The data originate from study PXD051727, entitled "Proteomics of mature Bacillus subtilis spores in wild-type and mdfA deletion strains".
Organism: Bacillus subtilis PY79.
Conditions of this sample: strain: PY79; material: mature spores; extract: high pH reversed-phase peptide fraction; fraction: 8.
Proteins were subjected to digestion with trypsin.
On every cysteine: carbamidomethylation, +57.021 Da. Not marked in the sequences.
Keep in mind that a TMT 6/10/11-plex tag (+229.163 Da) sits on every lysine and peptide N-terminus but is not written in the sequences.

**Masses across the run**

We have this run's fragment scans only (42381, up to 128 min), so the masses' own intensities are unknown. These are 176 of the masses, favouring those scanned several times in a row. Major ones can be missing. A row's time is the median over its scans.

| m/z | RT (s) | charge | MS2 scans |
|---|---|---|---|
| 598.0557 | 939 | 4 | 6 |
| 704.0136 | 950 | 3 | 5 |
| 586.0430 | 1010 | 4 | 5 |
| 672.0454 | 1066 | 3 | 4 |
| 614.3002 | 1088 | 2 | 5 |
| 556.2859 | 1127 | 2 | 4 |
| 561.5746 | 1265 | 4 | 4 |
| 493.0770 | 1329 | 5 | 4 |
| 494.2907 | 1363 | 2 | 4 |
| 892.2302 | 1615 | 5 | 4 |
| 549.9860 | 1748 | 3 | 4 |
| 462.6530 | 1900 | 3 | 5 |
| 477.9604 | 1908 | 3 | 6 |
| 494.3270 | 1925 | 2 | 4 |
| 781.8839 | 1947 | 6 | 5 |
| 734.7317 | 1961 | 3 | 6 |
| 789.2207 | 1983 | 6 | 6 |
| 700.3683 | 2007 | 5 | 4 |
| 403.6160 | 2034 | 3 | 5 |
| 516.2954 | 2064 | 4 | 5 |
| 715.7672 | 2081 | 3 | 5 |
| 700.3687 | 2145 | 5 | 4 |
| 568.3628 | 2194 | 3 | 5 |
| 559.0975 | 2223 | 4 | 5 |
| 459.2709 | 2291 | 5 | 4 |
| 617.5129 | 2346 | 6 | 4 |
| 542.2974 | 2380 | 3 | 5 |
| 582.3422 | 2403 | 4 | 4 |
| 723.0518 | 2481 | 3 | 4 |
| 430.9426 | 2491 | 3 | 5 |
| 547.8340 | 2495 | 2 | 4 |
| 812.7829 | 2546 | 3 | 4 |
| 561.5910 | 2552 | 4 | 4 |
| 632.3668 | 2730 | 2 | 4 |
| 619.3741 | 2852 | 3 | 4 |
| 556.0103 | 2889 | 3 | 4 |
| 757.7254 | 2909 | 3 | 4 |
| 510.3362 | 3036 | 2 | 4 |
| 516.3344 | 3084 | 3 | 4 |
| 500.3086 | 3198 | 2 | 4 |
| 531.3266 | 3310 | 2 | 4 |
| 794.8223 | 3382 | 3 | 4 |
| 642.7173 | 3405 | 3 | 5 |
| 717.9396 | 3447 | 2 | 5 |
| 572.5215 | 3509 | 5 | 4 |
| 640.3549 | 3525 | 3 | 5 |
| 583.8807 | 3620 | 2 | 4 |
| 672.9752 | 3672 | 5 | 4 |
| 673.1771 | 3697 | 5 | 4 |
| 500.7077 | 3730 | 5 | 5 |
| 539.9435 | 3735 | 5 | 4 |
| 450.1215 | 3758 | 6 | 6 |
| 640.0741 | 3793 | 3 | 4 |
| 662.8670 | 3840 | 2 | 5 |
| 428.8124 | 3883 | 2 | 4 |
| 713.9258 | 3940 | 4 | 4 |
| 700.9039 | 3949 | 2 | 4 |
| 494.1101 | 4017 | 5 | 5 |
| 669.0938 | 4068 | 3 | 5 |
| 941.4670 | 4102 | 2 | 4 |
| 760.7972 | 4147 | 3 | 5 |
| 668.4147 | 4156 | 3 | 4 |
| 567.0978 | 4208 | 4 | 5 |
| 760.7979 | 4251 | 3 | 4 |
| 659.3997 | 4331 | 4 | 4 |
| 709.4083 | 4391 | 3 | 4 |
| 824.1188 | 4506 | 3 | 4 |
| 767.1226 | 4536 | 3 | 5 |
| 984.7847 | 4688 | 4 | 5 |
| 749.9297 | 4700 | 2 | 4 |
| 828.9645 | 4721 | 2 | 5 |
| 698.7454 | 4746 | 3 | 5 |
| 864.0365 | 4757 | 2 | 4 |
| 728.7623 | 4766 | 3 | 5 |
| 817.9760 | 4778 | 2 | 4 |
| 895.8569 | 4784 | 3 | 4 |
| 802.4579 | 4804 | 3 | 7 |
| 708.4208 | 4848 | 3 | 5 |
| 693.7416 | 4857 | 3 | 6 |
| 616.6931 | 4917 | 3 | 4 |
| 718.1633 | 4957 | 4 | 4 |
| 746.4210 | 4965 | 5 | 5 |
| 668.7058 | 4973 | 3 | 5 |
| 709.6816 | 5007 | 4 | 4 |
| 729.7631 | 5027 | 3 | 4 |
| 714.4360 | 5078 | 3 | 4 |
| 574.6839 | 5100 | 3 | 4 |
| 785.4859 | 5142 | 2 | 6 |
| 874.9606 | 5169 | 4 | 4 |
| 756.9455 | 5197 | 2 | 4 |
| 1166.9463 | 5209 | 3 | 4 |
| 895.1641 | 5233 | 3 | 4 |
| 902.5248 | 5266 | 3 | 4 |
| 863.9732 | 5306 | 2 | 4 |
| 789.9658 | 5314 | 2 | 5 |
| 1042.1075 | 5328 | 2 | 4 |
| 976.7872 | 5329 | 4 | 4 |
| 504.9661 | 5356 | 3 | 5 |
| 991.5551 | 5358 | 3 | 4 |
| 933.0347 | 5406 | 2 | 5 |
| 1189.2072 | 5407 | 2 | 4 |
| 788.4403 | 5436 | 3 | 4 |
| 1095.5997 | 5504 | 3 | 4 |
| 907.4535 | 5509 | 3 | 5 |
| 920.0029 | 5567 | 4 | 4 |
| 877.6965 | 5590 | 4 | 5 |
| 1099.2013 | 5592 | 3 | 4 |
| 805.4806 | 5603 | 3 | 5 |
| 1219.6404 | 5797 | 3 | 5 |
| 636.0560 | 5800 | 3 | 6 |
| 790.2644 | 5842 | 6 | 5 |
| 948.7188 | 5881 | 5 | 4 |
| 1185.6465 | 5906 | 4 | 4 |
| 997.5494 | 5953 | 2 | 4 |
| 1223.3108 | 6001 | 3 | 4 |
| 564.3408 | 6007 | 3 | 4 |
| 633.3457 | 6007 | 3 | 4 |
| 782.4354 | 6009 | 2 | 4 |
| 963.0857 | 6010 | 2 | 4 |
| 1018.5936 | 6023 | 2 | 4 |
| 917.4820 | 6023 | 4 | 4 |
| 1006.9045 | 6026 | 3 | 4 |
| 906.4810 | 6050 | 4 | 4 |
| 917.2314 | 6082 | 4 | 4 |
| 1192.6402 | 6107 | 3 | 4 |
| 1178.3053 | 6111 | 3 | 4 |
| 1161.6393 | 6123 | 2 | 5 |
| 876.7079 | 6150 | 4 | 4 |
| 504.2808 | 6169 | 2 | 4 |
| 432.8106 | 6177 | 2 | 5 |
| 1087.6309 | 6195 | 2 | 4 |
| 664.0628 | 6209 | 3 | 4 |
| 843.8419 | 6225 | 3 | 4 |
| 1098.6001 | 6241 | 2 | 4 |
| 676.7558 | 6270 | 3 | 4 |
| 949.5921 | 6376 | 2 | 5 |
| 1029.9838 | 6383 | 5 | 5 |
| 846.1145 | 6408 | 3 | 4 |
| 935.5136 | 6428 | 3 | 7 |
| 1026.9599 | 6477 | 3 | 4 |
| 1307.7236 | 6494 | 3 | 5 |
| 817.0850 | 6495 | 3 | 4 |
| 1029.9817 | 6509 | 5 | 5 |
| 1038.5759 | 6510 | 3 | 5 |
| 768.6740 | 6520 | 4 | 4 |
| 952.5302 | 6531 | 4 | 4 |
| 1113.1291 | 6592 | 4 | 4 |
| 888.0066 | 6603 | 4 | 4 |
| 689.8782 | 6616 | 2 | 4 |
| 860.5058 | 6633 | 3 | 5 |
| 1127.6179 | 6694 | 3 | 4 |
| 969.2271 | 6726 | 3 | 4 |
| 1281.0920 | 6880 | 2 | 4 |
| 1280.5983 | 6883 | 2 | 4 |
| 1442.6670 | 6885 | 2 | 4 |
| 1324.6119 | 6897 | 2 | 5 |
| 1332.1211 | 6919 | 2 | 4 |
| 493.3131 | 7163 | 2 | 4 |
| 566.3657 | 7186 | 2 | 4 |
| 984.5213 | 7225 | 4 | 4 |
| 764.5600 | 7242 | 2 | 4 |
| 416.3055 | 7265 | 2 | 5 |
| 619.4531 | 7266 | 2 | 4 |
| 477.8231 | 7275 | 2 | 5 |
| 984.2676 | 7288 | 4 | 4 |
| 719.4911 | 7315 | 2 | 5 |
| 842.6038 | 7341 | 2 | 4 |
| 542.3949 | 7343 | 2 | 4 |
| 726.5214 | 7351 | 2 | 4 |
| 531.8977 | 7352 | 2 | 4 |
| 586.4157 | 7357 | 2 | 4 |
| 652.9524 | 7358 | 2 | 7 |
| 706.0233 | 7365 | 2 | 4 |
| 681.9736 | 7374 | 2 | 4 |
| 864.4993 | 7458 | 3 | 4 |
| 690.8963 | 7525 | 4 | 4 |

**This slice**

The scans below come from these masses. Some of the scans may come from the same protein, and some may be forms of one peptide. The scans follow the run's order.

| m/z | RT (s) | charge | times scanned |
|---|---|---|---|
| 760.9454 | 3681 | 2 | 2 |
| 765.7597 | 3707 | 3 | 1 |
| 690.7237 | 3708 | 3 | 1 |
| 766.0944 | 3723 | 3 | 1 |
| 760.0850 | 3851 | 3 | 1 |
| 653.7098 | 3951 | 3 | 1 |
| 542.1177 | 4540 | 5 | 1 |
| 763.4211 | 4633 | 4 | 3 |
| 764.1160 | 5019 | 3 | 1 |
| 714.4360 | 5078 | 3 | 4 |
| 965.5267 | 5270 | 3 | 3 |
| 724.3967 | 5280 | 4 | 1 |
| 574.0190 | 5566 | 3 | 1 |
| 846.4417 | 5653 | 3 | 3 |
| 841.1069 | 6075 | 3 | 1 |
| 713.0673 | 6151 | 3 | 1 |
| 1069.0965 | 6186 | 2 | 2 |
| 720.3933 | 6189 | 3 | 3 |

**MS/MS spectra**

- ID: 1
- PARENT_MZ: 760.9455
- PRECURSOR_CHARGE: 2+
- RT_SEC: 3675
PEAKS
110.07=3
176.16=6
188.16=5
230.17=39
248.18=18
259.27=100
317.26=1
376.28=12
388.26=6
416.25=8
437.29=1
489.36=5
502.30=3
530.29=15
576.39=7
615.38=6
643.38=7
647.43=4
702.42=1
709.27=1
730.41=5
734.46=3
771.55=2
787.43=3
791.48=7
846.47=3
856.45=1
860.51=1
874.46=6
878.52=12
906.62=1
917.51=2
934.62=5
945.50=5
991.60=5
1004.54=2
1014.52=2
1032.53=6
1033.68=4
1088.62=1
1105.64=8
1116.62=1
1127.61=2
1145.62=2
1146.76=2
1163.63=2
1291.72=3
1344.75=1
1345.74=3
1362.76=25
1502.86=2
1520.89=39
Call: WNLSGSASLK
Match probability: 99%
Source protein: Mannose-6-phosphate isomerase ManA (manA, O31646)
Peaks accounted for:
230.17  intact tag
1520.89  prec
530.29  b2
376.28  y1
878.52  y7
416.25  b1
1105.64  y9
791.48  y6
576.39  y3
643.38  b3
615.38  a3
1032.53  b8
874.46  b6
388.26  a1
991.60  y8
730.41  b4
945.50  b7
489.36  y2
647.43  y4
734.46  y5
846.47  a6
502.30  a2
787.43  b5
1014.52  b8-H2O
1145.62  b9
1004.54  a8
917.51  a7
1127.61  b9-H2O
860.51  y7-H2O
856.45  b6-H2O
702.42  a4
1088.62  y9-NH3

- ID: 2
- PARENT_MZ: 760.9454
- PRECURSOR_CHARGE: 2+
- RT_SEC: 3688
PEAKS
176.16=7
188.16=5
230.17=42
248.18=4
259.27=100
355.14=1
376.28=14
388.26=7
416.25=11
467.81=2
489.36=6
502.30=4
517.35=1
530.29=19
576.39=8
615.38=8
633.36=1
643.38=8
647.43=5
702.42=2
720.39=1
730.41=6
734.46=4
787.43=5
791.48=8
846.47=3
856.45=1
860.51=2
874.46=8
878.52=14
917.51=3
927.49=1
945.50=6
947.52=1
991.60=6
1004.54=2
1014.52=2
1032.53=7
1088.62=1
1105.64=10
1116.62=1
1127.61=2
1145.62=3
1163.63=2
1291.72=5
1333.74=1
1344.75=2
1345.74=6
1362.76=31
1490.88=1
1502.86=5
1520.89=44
The same precursor as scan 1 and at about the same time. Recurring here: scan 1's y2, y3, y4, y5, y6, y7, y8 and y9.
Call: WNLSGSASLK
Match probability: 99%
Source protein: Mannose-6-phosphate isomerase ManA (manA, O31646)
Peaks accounted for:
1520.89  prec
230.17  intact tag
530.29  b2
376.28  y1
878.52  y7
416.25  b1
1105.64  y9
791.48  y6
576.39  y3
643.38  b3
615.38  a3
874.46  b6
1032.53  b8
388.26  a1
991.60  y8
489.36  y2
730.41  b4
945.50  b7
787.43  b5
647.43  y4
734.46  y5
502.30  a2
846.47  a6
1145.62  b9
917.51  a7
1014.52  b8-H2O
1004.54  a8
860.51  y7-H2O
702.42  a4
1127.61  b9-H2O
856.45  b6-H2O
927.49  b7-H2O
1088.62  y9-NH3

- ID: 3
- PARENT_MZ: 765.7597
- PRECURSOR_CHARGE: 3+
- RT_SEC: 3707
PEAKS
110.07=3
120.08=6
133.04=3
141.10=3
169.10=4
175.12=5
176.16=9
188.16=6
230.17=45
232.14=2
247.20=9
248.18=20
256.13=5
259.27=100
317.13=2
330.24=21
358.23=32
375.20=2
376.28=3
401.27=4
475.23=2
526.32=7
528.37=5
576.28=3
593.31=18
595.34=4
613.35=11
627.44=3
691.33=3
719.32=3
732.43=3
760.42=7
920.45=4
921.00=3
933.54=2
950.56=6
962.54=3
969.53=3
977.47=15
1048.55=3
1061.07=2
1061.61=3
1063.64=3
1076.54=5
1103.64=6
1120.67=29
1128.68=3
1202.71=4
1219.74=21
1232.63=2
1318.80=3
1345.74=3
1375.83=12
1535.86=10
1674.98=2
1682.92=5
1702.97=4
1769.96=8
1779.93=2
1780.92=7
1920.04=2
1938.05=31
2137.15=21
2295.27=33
Call: QPASFCGVVGLKPTYGR
Match probability: 99%
Source protein: Glutamyl-tRNA(Gln) amidotransferase subunit A (gatA, O06491)
Peaks accounted for:
230.17  intact tag
2295.27  prec
358.23  b1
1938.05  y16
1120.67  y8
330.24  a1
1219.74  y9
593.31  y5
977.47  b7
1375.83  y11
613.35  b4
1535.86  y12
1769.96  y14
526.32  b3
760.42  b5
120.08  imm. F
1103.64  y8-NH3
950.56  y6
1076.54  b8
528.37  internal GLK
256.13  internal PAS
175.12  y1
1682.92  y13
1202.71  y9-NH3
595.34  b4-H2O
1702.97  b12
920.45  b6
169.10  internal PA
1048.55  a8
1063.64  y7
921.00  y15++
627.44  internal VGLK
1318.80  y10
969.53  y16++
141.10  internal PA-CO
732.43  a5
133.04  imm. C(cam)
576.28  y5-NH3
1920.04  y16-H2O
1232.63  b10
317.13  internal CGV
1674.98  a12
232.14  y2
933.54  y6-NH3

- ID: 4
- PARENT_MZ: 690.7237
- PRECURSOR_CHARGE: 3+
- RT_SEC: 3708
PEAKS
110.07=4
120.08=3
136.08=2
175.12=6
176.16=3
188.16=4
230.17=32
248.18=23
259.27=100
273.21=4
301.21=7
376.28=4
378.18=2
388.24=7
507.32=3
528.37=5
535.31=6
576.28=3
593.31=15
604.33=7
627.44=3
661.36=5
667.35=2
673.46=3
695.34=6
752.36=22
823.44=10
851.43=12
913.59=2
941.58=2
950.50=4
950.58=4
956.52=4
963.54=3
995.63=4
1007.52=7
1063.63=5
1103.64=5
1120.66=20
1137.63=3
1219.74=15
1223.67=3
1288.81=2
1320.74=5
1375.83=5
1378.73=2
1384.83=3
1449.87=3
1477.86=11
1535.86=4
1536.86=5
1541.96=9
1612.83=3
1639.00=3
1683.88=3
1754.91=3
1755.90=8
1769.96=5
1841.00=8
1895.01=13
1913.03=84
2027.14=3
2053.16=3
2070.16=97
Against scan 3, this peptide measures about 225.11 Da lighter. The peaks in common include that scan's y1, y5, y8, y9, y11, y12 and y14. Moved by the same mass: scan 3's b3 to 301.21 (b1 here), b4 to 388.24 (b2 here), b5 to 535.31 (b3 here), b6 to 695.34 (b4 here), b7 to 752.36 (b5 here).
Call: ASFCGVVGLKPTYGR
Match probability: 99%
Source protein: Glutamyl-tRNA(Gln) amidotransferase subunit A (gatA, O06491)
Peaks accounted for:
2070.16  prec
230.17  intact tag
752.36  b5
1120.66  y8
593.31  y5
1219.74  y9
851.43  b6
1477.86  b10
823.44  a6
388.24  b2
1007.52  b8
301.21  b1
175.12  y1
695.34  b4
535.31  b3
1103.64  y8-NH3
1375.83  y11
1769.96  y14
528.37  internal GLK
1536.86  y12 isotope
273.21  a1
1535.86  y12
950.50  b7
507.32  a3
576.28  y5-NH3
1449.87  a10
120.08  imm. F
627.44  internal VGLK
136.08  imm. Y
667.35  a4
378.18  y3-NH3

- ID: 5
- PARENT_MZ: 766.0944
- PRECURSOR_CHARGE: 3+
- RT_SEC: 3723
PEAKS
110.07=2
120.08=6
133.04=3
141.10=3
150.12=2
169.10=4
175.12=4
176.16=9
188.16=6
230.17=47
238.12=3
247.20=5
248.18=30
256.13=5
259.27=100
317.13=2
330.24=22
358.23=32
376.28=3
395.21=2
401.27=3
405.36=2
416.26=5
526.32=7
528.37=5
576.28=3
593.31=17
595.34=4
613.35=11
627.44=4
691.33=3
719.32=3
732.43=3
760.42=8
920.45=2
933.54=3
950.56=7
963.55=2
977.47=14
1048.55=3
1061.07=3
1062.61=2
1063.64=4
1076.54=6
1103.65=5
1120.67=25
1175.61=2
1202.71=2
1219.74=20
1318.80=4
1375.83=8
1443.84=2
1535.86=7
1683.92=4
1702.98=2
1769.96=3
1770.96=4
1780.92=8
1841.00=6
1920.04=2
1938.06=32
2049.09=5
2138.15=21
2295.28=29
Call: QPASFCGVVGLKPTYGR selected as M+1
Match probability: 99%
Source protein: Glutamyl-tRNA(Gln) amidotransferase subunit A (gatA, O06491)
Peaks accounted for:
230.17  intact tag
1938.06  y16
358.23  b1
2295.28  prec
1120.67  y8
330.24  a1
1219.74  y9
593.31  y5
977.47  b7
613.35  b4
1375.83  y11
760.42  b5
1535.86  y12
950.56  y6
526.32  b3
120.08  imm. F
1841.00  y15
1076.54  b8
528.37  internal GLK
256.13  internal PAS
1103.65  y8-NH3
595.34  b4-H2O
175.12  y1
1770.96  y14 isotope
627.44  internal VGLK
169.10  internal PA
1318.80  y10
1769.96  y14
1048.55  a8
133.04  imm. C(cam)
732.43  a5
576.28  y5-NH3
933.54  y6-NH3
141.10  internal PA-CO
238.12  internal PAS-H2O
920.45  b6
317.13  internal CGV
1920.04  y16-H2O
1702.98  b12
1202.71  y9-NH3
395.21  y3
1175.61  b9

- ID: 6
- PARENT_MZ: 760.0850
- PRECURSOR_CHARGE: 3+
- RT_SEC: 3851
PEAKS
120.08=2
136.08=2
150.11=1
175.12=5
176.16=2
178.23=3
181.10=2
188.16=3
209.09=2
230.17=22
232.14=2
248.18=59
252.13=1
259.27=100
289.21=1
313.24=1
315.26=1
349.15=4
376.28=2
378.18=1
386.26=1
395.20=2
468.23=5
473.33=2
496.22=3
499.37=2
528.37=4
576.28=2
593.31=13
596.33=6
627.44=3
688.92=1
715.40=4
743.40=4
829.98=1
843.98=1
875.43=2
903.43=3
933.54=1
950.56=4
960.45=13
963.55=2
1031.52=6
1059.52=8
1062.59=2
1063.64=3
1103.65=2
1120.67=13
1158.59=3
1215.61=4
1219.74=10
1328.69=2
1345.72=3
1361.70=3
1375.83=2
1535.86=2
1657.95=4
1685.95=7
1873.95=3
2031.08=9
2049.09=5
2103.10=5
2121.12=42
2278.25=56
Relative to scan 3, this peptide measures about 17.02 Da lighter. Recurring here: scan 3's y1, y2, y5, y6, y8, y9, y11 and y12. Moved by the same mass: that scan's b4 to 596.33, b5 to 743.40, b6 to 903.43, b7 to 960.45, b8 to 1059.52.
Call: Q(-nh3)PASFCGVVGLKPTYGR
Match probability: 70%
Source protein: Glutamyl-tRNA(Gln) amidotransferase subunit A (gatA, O06491), if the peptide is right
Peaks accounted for:
2278.25  prec
230.17  intact tag
593.31  y5
960.45  b7
1120.67  y8
1219.74  y9
1059.52  b8
1685.95  b12
596.33  b4
1031.52  a8
175.12  y1
950.56  y6
1657.95  a12
715.40  a5
1215.61  b10
528.37  internal GLK
743.40  b5
903.43  b6
627.44  internal VGLK
1158.59  b9
576.28  y5-NH3
1103.65  y8-NH3
120.08  imm. F
136.08  imm. Y
395.20  y3
875.43  a6
1375.83  y11
1328.69  b11
232.14  y2
1535.86  y12
378.18  y3-NH3
933.54  y6-NH3

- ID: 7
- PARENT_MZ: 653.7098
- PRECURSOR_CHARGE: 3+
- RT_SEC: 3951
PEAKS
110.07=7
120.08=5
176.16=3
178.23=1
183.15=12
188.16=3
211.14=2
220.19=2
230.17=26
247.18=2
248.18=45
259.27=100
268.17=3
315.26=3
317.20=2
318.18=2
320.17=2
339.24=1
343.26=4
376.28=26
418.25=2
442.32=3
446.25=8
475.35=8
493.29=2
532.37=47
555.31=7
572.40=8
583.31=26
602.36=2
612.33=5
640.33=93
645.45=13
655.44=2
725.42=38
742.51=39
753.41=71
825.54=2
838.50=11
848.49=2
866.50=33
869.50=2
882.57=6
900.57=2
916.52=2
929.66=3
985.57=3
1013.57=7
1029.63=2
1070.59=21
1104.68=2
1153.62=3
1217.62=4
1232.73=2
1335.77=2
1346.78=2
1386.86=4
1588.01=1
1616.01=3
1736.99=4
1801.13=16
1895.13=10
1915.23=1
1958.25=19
Call: SEHGLLFGM(ox)PIGVK
Match probability: 99%
Source protein: Glutamyl-tRNA(Gln) amidotransferase subunit A (gatA, O06491)
Peaks accounted for:
640.33  b4
753.41  b5
532.37  y3
742.51  y5
725.42  a5
866.50  b6
583.31  b3
230.17  intact tag
376.28  y1
1070.59  b8
645.45  y4
183.15  internal PI-CO
838.50  a6
446.25  b2
475.35  y2
555.31  a3
110.07  imm. H
1013.57  b7
882.57  y7-CH4SO
612.33  a4
120.08  imm. F
1217.62  b9
985.57  a7
1153.62  b9-CH4SO
268.17  internal PIG
1029.63  y8-CH4SO
211.14  internal PI
318.18  internal LFG
848.49  b6-H2O
317.20  b1
418.25  a2
825.54  y6-CH4SO
Likely co-fragmented peptide: LVCVTNLKPVK/3 at m/z 653.42, with b2 442.32, y3 572.40, b3 602.36, b6 916.52, y4 929.66, b8 1386.86, y10 1616.01

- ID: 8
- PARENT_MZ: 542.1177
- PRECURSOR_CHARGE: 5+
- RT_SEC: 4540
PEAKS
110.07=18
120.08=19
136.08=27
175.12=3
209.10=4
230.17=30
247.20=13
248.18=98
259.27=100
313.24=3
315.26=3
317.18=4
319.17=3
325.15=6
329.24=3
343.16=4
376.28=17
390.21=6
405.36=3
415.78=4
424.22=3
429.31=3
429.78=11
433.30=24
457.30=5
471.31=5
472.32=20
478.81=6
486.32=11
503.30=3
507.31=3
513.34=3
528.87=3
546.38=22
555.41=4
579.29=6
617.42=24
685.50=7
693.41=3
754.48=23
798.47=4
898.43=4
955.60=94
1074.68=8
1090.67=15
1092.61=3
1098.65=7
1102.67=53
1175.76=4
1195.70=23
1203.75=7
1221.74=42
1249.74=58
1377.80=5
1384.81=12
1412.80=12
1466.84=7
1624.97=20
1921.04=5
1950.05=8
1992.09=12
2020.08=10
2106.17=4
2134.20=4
Call: VKPGDFFYVPSGTVHAIGK
Match probability: 99%
Source protein: Mannose-6-phosphate isomerase ManA (manA, O31646)
Peaks accounted for:
955.60  b5
1249.74  b7
1102.67  b6
1221.74  a7
230.17  intact tag
136.08  imm. Y
617.42  y4
433.30  y2
1195.70  y10
754.48  y5
546.38  y3
120.08  imm. F
110.07  imm. H
376.28  y1
1412.80  b8
1384.81  a8
1074.68  a6
1098.65  y9
579.29  internal PSGTVH
343.16  internal PSGT
209.10  internal HA
329.24  b1

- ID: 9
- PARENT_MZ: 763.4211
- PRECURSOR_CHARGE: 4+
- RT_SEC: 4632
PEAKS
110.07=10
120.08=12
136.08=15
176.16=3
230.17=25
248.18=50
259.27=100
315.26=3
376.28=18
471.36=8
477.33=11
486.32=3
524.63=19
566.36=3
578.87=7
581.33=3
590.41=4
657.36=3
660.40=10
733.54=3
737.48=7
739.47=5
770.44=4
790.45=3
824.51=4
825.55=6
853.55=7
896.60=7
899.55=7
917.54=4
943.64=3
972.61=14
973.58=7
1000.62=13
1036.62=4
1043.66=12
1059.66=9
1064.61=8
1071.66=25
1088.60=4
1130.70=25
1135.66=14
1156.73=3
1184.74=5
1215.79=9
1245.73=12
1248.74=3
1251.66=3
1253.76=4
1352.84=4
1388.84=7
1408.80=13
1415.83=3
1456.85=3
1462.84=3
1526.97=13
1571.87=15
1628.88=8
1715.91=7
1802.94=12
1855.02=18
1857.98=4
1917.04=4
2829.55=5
Call: RIM(ox)LGTFALSSGYYDAYYKK
Match probability: 99%
Source protein: Glutamyl-tRNA(Gln) amidotransferase subunit A (gatA, O06491)
Peaks accounted for:
1130.70  y5
230.17  intact tag
1071.66  b8-CH4SO
524.63  y8+++
376.28  y1
136.08  imm. Y
1571.87  y8
1135.66  b8
1408.80  y7
1000.62  b7-CH4SO
120.08  imm. F
1245.73  y6
1802.94  y11
1059.66  y4
1064.61  b7
1628.88  y9
471.36  a2
853.55  b6-CH4SO
1715.91  y10
896.60  y3
1184.74  b9-CH4SO
1036.62  a7
1248.74  b9
733.54  y2
1415.83  b12-CH4SO

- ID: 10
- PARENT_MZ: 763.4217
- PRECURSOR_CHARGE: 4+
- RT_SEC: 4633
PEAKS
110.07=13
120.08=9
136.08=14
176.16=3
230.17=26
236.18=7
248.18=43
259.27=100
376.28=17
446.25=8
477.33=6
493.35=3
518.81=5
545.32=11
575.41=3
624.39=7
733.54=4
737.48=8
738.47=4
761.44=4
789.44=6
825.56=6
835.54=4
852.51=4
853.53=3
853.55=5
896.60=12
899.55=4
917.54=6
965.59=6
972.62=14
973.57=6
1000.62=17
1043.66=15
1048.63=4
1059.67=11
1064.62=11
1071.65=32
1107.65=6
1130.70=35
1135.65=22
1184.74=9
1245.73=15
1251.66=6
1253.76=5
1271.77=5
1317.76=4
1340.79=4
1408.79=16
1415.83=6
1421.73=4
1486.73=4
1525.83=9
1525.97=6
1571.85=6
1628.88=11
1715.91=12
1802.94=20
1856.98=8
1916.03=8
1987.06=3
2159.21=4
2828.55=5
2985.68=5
The same precursor as scan 9 and at about the same time. Shared peaks include that scan's y4, y5, y6, y7, y8, y9, y10 and y11.
Call: RIM(ox)LGTFALSSGYYDAYYKK
Match probability: 99%
Source protein: Glutamyl-tRNA(Gln) amidotransferase subunit A (gatA, O06491)
Peaks accounted for:
1130.70  y5
1071.65  b8-CH4SO
230.17  intact tag
1135.65  b8
1802.94  y11
376.28  y1
1000.62  b7-CH4SO
1408.79  y7
1245.73  y6
136.08  imm. Y
1715.91  y10
896.60  y3
1059.67  y4
1628.88  y9
1064.62  b7
120.08  imm. F
1184.74  b9-CH4SO
1856.98  b15-CH4SO
1916.03  y12
1571.85  y8
917.54  b6
1107.65  a8
1415.83  b12-CH4SO
1271.77  b10-CH4SO
853.55  b6-CH4SO
733.54  y2
1317.76  b10-H2O
1987.06  y13

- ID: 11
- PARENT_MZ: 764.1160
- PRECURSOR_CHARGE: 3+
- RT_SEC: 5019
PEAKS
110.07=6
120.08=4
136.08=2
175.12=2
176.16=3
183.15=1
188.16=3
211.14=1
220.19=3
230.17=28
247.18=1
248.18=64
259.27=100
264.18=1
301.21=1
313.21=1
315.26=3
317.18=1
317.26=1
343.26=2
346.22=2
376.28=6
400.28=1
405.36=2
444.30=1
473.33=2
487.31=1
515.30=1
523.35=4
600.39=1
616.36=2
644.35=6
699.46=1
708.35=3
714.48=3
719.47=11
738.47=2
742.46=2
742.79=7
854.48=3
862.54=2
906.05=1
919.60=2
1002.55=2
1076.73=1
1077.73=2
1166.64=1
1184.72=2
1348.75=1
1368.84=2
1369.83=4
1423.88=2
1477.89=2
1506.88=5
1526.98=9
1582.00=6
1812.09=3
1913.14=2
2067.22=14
Call: M(ox)TTEPLFFKPVFK selected as M+2
Match probability: 80%
Source protein: Mannose-6-phosphate isomerase ManA (manA, O31646), if the peptide is right
Peaks accounted for:
230.17  intact tag
719.47  y4
376.28  y1
644.35  b4-CH4SO
120.08  imm. F
523.35  y2
708.35  b4
854.48  b6-CH4SO
1077.73  y5 isotope
1076.73  y5
515.30  b3-CH4SO
906.05  y11++

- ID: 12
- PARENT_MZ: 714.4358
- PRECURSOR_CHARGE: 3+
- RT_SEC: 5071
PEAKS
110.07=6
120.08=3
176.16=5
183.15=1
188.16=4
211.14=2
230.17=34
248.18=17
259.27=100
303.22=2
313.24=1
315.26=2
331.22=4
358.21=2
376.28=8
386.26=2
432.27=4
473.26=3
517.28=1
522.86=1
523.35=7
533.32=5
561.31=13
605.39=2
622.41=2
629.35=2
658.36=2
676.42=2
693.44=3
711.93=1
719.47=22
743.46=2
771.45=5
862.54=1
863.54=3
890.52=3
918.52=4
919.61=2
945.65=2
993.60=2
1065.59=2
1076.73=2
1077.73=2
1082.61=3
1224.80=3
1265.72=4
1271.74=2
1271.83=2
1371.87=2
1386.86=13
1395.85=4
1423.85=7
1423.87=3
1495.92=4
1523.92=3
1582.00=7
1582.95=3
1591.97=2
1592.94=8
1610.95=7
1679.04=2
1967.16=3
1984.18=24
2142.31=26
Call: TTEPLFFKPVFK
Match probability: 99%
Source protein: Mannose-6-phosphate isomerase ManA (manA, O31646)
Peaks accounted for:
230.17  intact tag
719.47  y4
561.31  b3
376.28  y1
523.35  y2
771.45  b5
533.32  a3
918.52  b6
331.22  b1
432.27  b2
120.08  imm. F
890.52  a6
303.22  a1
743.46  a5
1065.59  b7
605.39  y3-NH3
358.21  internal PLF
622.41  y3
658.36  b4
1077.73  y5 isotope
1076.73  y5
711.93  b8++
862.54  internal PLFFK

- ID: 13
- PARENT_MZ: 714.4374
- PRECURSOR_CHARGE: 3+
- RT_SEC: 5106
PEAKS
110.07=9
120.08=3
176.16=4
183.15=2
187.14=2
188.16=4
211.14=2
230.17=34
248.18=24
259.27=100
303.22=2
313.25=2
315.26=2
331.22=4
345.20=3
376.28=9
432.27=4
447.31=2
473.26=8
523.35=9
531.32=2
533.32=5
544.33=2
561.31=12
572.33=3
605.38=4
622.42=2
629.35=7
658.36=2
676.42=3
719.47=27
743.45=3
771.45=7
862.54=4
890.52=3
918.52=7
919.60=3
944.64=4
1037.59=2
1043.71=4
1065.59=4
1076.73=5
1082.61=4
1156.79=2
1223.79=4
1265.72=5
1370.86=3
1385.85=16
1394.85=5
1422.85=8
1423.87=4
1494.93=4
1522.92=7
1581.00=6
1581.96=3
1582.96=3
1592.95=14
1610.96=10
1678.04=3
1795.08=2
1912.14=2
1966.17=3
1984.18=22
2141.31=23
The same precursor as scan 12. The peaks in common include scan 12's b5, b6, b7, y1, y2, y3, y4 and y5.
Call: TTEPLFFKPVFK
Match probability: 99%
Source protein: Mannose-6-phosphate isomerase ManA (manA, O31646)
Peaks accounted for:
230.17  intact tag
719.47  y4
2141.31  prec
561.31  b3
376.28  y1
523.35  y2
1422.85  b8
771.45  b5
918.52  b6
1581.00  y9
533.32  a3
1076.73  y5
1394.85  a8
331.22  b1
605.38  y3-NH3
1223.79  y6
432.27  b2
1065.59  b7
862.54  internal PLFFK
1370.86  y7
890.52  a6
120.08  imm. F
743.45  a5
303.22  a1
658.36  b4
622.42  y3
1037.59  a7
Likely co-fragmented peptide: KFPLVLGGDHSIAIGTLAGTAK/4 at m/z 714.18, with y2 447.31, y5 676.42, b4 944.64, b5 1043.71, b6 1156.79, b10 1522.92

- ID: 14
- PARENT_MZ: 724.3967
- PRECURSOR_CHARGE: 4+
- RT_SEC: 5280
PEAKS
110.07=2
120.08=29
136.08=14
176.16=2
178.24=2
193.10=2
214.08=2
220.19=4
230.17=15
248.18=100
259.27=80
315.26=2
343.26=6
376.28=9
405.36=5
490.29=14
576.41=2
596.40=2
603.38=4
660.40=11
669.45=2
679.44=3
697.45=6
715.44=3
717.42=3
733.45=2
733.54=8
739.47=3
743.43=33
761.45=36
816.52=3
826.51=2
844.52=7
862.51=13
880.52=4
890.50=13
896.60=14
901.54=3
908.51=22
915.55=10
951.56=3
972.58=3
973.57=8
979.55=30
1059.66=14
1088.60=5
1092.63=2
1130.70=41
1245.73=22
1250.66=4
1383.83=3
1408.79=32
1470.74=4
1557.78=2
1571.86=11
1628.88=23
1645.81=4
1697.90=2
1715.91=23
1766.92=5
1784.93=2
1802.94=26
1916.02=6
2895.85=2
Relative to scan 9, this peptide measures about 156.10 Da lighter. Recurring here: that scan's y4, y5, y6, y7, y8, y9, y10 and y11. Shifted by that mass: scan 9's b7 to 908.51 (b6 here), b8 to 979.55 (b7 here), b9 to 1092.63 (b8 here).
Call: IM(ox)LGTFALSSGYYDAYYKK
Match probability: 99%
Source protein: Glutamyl-tRNA(Gln) amidotransferase subunit A (gatA, O06491)
Peaks accounted for:
1130.70  y5
761.45  b5
743.43  b5-H2O
1408.79  y7
979.55  b7
120.08  imm. F
1802.94  y11
1715.91  y10
1628.88  y9
908.51  b6
1245.73  y6
230.17  intact tag
490.29  b2
136.08  imm. Y
1059.66  y4
896.60  y3
890.50  b6-H2O
660.40  b4
1571.86  y8
915.55  b7-CH4SO
376.28  y1
733.54  y2
844.52  b6-CH4SO
697.45  b5-CH4SO
343.26  b1
1916.02  y12
603.38  b3
880.52  a6
951.56  a7
596.40  b4-CH4SO
1092.63  b8
315.26  a1
1784.93  y11-H2O
733.45  a5
1697.90  y10-H2O

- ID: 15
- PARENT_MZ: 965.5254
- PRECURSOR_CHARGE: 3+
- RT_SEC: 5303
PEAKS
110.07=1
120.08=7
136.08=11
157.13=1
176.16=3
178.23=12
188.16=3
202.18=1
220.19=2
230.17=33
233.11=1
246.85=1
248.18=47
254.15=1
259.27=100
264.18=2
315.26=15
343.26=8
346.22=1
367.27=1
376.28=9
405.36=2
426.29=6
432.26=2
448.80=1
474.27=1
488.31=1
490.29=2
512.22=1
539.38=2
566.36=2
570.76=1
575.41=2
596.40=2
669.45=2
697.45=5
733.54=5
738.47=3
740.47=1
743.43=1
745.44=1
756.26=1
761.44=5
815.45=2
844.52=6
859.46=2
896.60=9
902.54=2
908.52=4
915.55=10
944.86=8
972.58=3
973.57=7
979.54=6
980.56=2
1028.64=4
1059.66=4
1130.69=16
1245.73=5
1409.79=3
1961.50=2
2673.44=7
The same neutral mass as scan 14, in a different charge state and at about the same time. Shared peaks include that scan's b6, b7, y1, y2, y3, y4, y5 and y6.
Call: IM(ox)LGTFALSSGYYDAYYKK
Match probability: 99%
Source protein: Glutamyl-tRNA(Gln) amidotransferase subunit A (gatA, O06491)
Peaks accounted for:
230.17  intact tag
1130.69  y5
315.26  a1
136.08  imm. Y
915.55  b7-CH4SO
376.28  y1
896.60  y3
343.26  b1
120.08  imm. F
426.29  b2-CH4SO
844.52  b6-CH4SO
979.54  b7
733.54  y2
1245.73  y6
697.45  b5-CH4SO
761.44  b5
908.52  b6
1028.64  b8-CH4SO
1059.66  y4
596.40  b4-CH4SO
539.38  b3-CH4SO
490.29  b2
448.80  y3++
743.43  b5-H2O
367.27  y2++

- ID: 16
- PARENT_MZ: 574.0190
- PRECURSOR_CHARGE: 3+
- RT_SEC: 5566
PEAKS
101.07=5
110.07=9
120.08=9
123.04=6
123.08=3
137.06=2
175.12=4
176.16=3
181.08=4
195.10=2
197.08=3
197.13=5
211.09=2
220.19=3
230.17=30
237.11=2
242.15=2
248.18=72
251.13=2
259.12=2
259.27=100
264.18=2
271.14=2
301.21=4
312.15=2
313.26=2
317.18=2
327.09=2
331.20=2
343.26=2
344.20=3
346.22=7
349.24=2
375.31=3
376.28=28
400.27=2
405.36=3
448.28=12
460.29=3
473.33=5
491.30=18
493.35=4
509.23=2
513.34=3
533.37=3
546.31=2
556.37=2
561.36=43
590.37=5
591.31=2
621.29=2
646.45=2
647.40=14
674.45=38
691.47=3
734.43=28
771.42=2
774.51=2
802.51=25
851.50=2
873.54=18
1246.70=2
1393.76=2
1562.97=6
Call: AFLLQAISGVDK
Match probability: 99%
Source protein: Glutamyl-tRNA(Gln) amidotransferase subunit A (gatA, O06491)
Peaks accounted for:
561.36  b3
674.45  b4
230.17  intact tag
376.28  y1
734.43  y5
802.51  b5
491.30  y2
873.54  b6
647.40  y4
448.28  b2
120.08  imm. F
101.07  imm. Q
590.37  y3
301.21  b1
533.37  a3
242.15  internal LQ
646.45  a4
774.51  a5

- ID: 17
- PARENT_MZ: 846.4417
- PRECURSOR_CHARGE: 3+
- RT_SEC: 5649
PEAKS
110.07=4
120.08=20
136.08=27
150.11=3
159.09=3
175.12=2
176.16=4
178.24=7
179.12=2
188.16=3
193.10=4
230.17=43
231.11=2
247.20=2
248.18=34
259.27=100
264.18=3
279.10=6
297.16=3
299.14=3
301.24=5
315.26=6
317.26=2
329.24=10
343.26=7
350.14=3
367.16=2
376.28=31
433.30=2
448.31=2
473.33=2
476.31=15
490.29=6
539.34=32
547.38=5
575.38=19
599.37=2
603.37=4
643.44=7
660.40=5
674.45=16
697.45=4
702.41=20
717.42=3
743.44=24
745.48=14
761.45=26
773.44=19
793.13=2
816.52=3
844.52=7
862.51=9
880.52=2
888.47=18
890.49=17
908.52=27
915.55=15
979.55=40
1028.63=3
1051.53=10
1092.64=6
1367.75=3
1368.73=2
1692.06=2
Compared with scan 15, this peptide measures about 357.25 Da lighter. Recurring here: that scan's b1, b2, b5, b6, b7 and y1. Moved by the same mass: that scan's y3 to 539.34 (y2 here), y4 to 702.41 (y3 here), y5 to 773.44 (y4 here), y6 to 888.47 (y5 here).
Call: IM(ox)LGTFALSSGYYDAYYK
Match probability: 99%
Source protein: Glutamyl-tRNA(Gln) amidotransferase subunit A (gatA, O06491)
Peaks accounted for:
230.17  intact tag
979.55  b7
539.34  y2
376.28  y1
908.52  b6
136.08  imm. Y
761.45  b5
743.44  b5-H2O
702.41  y3
120.08  imm. F
773.44  y4
575.38  a3
888.47  y5
915.55  b7-CH4SO
1051.53  y6
343.26  b1
844.52  b6-CH4SO
490.29  b2
1092.64  b8
315.26  a1
279.10  internal YD
660.40  b4
603.37  b3
697.45  b5-CH4SO
1028.63  b8-CH4SO
350.14  internal YDA
880.52  a6

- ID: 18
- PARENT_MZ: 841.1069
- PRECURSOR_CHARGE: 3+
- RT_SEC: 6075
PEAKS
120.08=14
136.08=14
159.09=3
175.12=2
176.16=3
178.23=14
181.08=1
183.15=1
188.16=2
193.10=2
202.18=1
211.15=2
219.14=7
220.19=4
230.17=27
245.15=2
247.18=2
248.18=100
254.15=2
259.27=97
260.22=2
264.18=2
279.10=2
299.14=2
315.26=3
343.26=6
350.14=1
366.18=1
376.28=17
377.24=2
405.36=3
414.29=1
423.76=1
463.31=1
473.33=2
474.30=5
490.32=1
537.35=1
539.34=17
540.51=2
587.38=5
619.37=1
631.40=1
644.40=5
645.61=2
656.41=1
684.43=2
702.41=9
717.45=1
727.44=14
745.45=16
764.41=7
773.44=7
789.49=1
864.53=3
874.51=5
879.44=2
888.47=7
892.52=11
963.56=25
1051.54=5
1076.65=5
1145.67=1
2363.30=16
Compared with scan 17, this peptide measures about 16.00 Da lighter. Recurring here: scan 17's b1, y1, y2, y3, y4, y5 and y6. Shifted by that mass: that scan's b3 to 587.38, b4 to 644.40, b5 to 745.45, b6 to 892.52, b7 to 963.56.
Call: IMLGTFALSSGYYDAYYK
Match probability: 99%
Source protein: Glutamyl-tRNA(Gln) amidotransferase subunit A (gatA, O06491)
Peaks accounted for:
230.17  intact tag
963.56  b7
376.28  y1
539.34  y2
745.45  b5
136.08  imm. Y
120.08  imm. F
727.44  b5-H2O
892.52  b6
702.41  y3
773.44  y4
888.47  y5
343.26  b1
644.40  b4
587.38  b3
474.30  b2
1051.54  y6
874.51  b6-H2O
1076.65  b8
315.26  a1
864.53  a6
1145.67  b9-H2O
350.14  internal YDA
717.45  a5

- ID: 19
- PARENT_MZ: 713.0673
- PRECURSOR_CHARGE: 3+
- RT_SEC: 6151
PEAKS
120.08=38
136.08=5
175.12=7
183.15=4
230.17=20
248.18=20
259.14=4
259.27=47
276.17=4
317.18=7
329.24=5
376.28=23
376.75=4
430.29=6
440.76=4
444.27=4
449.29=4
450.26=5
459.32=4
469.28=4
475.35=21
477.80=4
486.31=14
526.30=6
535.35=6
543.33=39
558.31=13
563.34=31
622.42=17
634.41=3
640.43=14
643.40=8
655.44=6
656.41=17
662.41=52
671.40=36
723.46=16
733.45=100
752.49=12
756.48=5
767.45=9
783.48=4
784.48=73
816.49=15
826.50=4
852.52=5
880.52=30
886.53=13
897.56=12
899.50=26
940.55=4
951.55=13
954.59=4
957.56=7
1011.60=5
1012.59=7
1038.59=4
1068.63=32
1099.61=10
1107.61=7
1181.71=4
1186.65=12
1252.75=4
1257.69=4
Call: YGLVAFASSLDQIGPITR
Match probability: 99%
Source protein: Glutamyl-tRNA(Gln) amidotransferase subunit A (gatA, O06491)
Peaks accounted for:
733.45  b5
784.48  y7
662.41  b4
543.33  y5
120.08  imm. F
563.34  b3
880.52  b6
899.50  y8
230.17  intact tag
656.41  y6
486.31  y4
951.55  b7
1186.65  y11
1099.61  y10
767.45  y7-NH3
1107.61  b9-H2O
175.12  y1
1012.59  y9
526.30  y5-NH3
535.35  a3
852.52  a6
136.08  imm. Y
450.26  b2
259.14  y2-NH3
1038.59  b8
469.28  y4-NH3
276.17  y2
1257.69  y12
634.41  a4
Likely co-fragmented peptide: VDNLIIGGGLAYTFVK/3 at m/z 713.43, with y1 376.28, b2 444.27, y2 475.35, b3 558.31, y3 622.42, b4 671.40, y4 723.46, y5 886.53, b6 897.56, b7 954.59, y6 957.56, b8 1011.60, b9 1068.63, b10 1181.71, b11 1252.75

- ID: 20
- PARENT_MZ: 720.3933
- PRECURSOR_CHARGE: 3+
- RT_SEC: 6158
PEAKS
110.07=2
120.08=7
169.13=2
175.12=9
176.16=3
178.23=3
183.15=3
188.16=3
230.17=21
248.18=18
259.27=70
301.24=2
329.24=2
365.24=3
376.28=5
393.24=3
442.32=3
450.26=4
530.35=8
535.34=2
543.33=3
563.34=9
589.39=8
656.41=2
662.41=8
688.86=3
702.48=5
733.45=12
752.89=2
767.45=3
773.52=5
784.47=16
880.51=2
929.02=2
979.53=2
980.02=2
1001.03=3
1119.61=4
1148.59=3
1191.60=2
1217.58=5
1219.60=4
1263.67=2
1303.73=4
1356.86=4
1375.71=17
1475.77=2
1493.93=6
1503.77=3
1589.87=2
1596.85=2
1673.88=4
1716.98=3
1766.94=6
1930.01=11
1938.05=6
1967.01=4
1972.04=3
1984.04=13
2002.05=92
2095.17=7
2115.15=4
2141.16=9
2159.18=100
Relative to scan 19, the neutral mass is about 21.98 Da heavier. The peaks in common include that scan's b3, b4, b5, b6, y1, y5, y6 and y7.
Call: YGLVAFASSLDQIGPITR with a sodium ion in place of a proton (+21.982 Da) (unlocalised)
Match probability: 90%
Source protein: Glutamyl-tRNA(Gln) amidotransferase subunit A (gatA, O06491)
Peaks accounted for:
2159.18  prec
230.17  intact tag
1375.71  b11
784.47  y7
733.45  b5
175.12  y1
563.34  b3
662.41  b4
120.08  imm. F
1766.94  y17
450.26  b2
1673.88  b14
365.24  a1
393.24  b1
543.33  y5
767.45  y7-NH3
1503.77  b12
1191.60  y11-NH3
535.34  a3
1475.77  a12
656.41  y6
880.51  b6
1596.85  y15

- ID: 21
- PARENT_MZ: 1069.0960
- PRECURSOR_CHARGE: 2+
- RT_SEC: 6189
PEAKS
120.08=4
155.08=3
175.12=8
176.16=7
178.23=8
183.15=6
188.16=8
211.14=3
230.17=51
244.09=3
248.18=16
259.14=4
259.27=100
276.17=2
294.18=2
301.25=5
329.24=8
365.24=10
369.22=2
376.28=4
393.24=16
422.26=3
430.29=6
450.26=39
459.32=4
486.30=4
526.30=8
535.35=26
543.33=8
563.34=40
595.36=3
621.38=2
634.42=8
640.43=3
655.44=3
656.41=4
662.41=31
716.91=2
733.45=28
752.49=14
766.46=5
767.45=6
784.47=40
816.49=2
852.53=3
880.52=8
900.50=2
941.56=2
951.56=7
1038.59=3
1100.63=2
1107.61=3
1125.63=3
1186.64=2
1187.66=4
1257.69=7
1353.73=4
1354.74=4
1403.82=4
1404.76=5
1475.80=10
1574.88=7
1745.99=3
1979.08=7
The same neutral mass as scan 19, in a different charge state. Shared peaks include scan 19's y1, y2, y4, y5, y6, y7, y11 and y12.
Call: YGLVAFASSLDQIGPITR
Match probability: 99%
Source protein: Glutamyl-tRNA(Gln) amidotransferase subunit A (gatA, O06491)
Peaks accounted for:
230.17  intact tag
784.47  y7
563.34  b3
450.26  b2
662.41  b4
733.45  b5
535.35  a3
393.24  b1
365.24  a1
1475.80  y14
880.52  b6
543.33  y5
634.42  a4
175.12  y1
526.30  y5-NH3
951.56  b7
1574.88  y15
1257.69  y12
183.15  internal PI-CO
767.45  y7-NH3
1404.76  y13
766.46  y7-H2O
1354.74  b11 isotope
656.41  y6
120.08  imm. F
259.14  y2-NH3
1353.73  b11
486.30  y4
422.26  a2
1038.59  b8
155.08  internal GP
1107.61  b9-H2O
1125.63  b9
852.53  a6
244.09  internal DQ
211.14  internal PI
1186.64  y11
369.22  internal GPIT
276.17  y2

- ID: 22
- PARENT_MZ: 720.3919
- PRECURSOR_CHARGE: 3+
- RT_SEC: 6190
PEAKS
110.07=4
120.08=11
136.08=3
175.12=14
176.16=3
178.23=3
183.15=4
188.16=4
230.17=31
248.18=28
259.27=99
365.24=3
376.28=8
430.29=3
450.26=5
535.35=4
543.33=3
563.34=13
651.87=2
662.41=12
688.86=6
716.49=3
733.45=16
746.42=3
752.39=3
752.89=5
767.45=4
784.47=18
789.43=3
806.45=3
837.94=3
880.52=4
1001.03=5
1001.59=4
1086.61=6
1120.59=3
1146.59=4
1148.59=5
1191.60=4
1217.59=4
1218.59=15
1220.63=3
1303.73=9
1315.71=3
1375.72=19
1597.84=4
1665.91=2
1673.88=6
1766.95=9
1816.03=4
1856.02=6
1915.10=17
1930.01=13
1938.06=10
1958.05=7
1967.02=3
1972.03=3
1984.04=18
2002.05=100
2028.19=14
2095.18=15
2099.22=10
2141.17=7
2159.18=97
The same precursor as scan 20. Shared peaks include scan 20's b5, b6, b11, b14, y1, y5, y7 and y17.
Call: YGLVAFASSLDQIGPITR, carrying a sodium ion in place of a proton (+21.982 Da) at an undetermined site
Match probability: 90%
Source protein: Glutamyl-tRNA(Gln) amidotransferase subunit A (gatA, O06491)
Peaks accounted for:
2159.18  prec
230.17  intact tag
1375.72  b11
784.47  y7
733.45  b5
175.12  y1
563.34  b3
662.41  b4
120.08  imm. F
1766.95  y17
1673.88  b14
450.26  b2
1191.60  y11-NH3
767.45  y7-NH3
535.35  a3
880.52  b6
543.33  y5
136.08  imm. Y
365.24  a1

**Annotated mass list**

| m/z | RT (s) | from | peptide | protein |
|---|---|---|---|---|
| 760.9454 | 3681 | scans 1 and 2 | WNLSGSASLK | manA |
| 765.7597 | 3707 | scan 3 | QPASFCGVVGLKPTYGR | gatA |
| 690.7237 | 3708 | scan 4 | ASFCGVVGLKPTYGR | gatA |
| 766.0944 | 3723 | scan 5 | QPASFCGVVGLKPTYGR selected as M+1 | gatA |
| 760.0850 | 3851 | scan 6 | Q(-nh3)PASFCGVVGLKPTYGR (uncertain) | gatA, if the peptide is right |
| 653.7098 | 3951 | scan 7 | SEHGLLFGM(ox)PIGVK | gatA |
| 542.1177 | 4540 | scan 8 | VKPGDFFYVPSGTVHAIGK | manA |
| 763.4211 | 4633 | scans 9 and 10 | RIM(ox)LGTFALSSGYYDAYYKK | gatA |
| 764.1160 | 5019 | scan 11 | M(ox)TTEPLFFKPVFK selected as M+2 (uncertain) | manA, if the peptide is right |
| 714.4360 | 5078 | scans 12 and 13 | TTEPLFFKPVFK | manA |
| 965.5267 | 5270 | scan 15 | IM(ox)LGTFALSSGYYDAYYKK | gatA |
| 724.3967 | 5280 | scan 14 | IM(ox)LGTFALSSGYYDAYYKK | gatA |
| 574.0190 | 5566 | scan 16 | AFLLQAISGVDK | gatA |
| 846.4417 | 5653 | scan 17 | IM(ox)LGTFALSSGYYDAYYK | gatA |
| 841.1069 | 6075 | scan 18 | IMLGTFALSSGYYDAYYK | gatA |
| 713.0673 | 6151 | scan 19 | YGLVAFASSLDQIGPITR | gatA |
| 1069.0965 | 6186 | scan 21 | YGLVAFASSLDQIGPITR | gatA |
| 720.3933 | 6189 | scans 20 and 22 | YGLVAFASSLDQIGPITR with a sodium ion in place of a proton (+21.982 Da) (unlocalised) | gatA |

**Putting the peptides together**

- Scans 1, 2, 8, 12 and 13: 3 peptides of Mannose-6-phosphate isomerase ManA (manA, O31646). These scans cover residues 2-13, 158-176 and 252-261 of its 315 residues. Scan 11 may belong here too.
- Scans 3, 4, 5, 7, 9, 10, 14, 15, 16, 17, 18, 19, 20, 21 and 22: 8 peptides of Glutamyl-tRNA(Gln) amidotransferase subunit A (gatA, O06491). These scans cover residues 66-79, 181-197, 201-218, 224-235 and 358-377 of its 485 residues. Scan 6 may belong here too.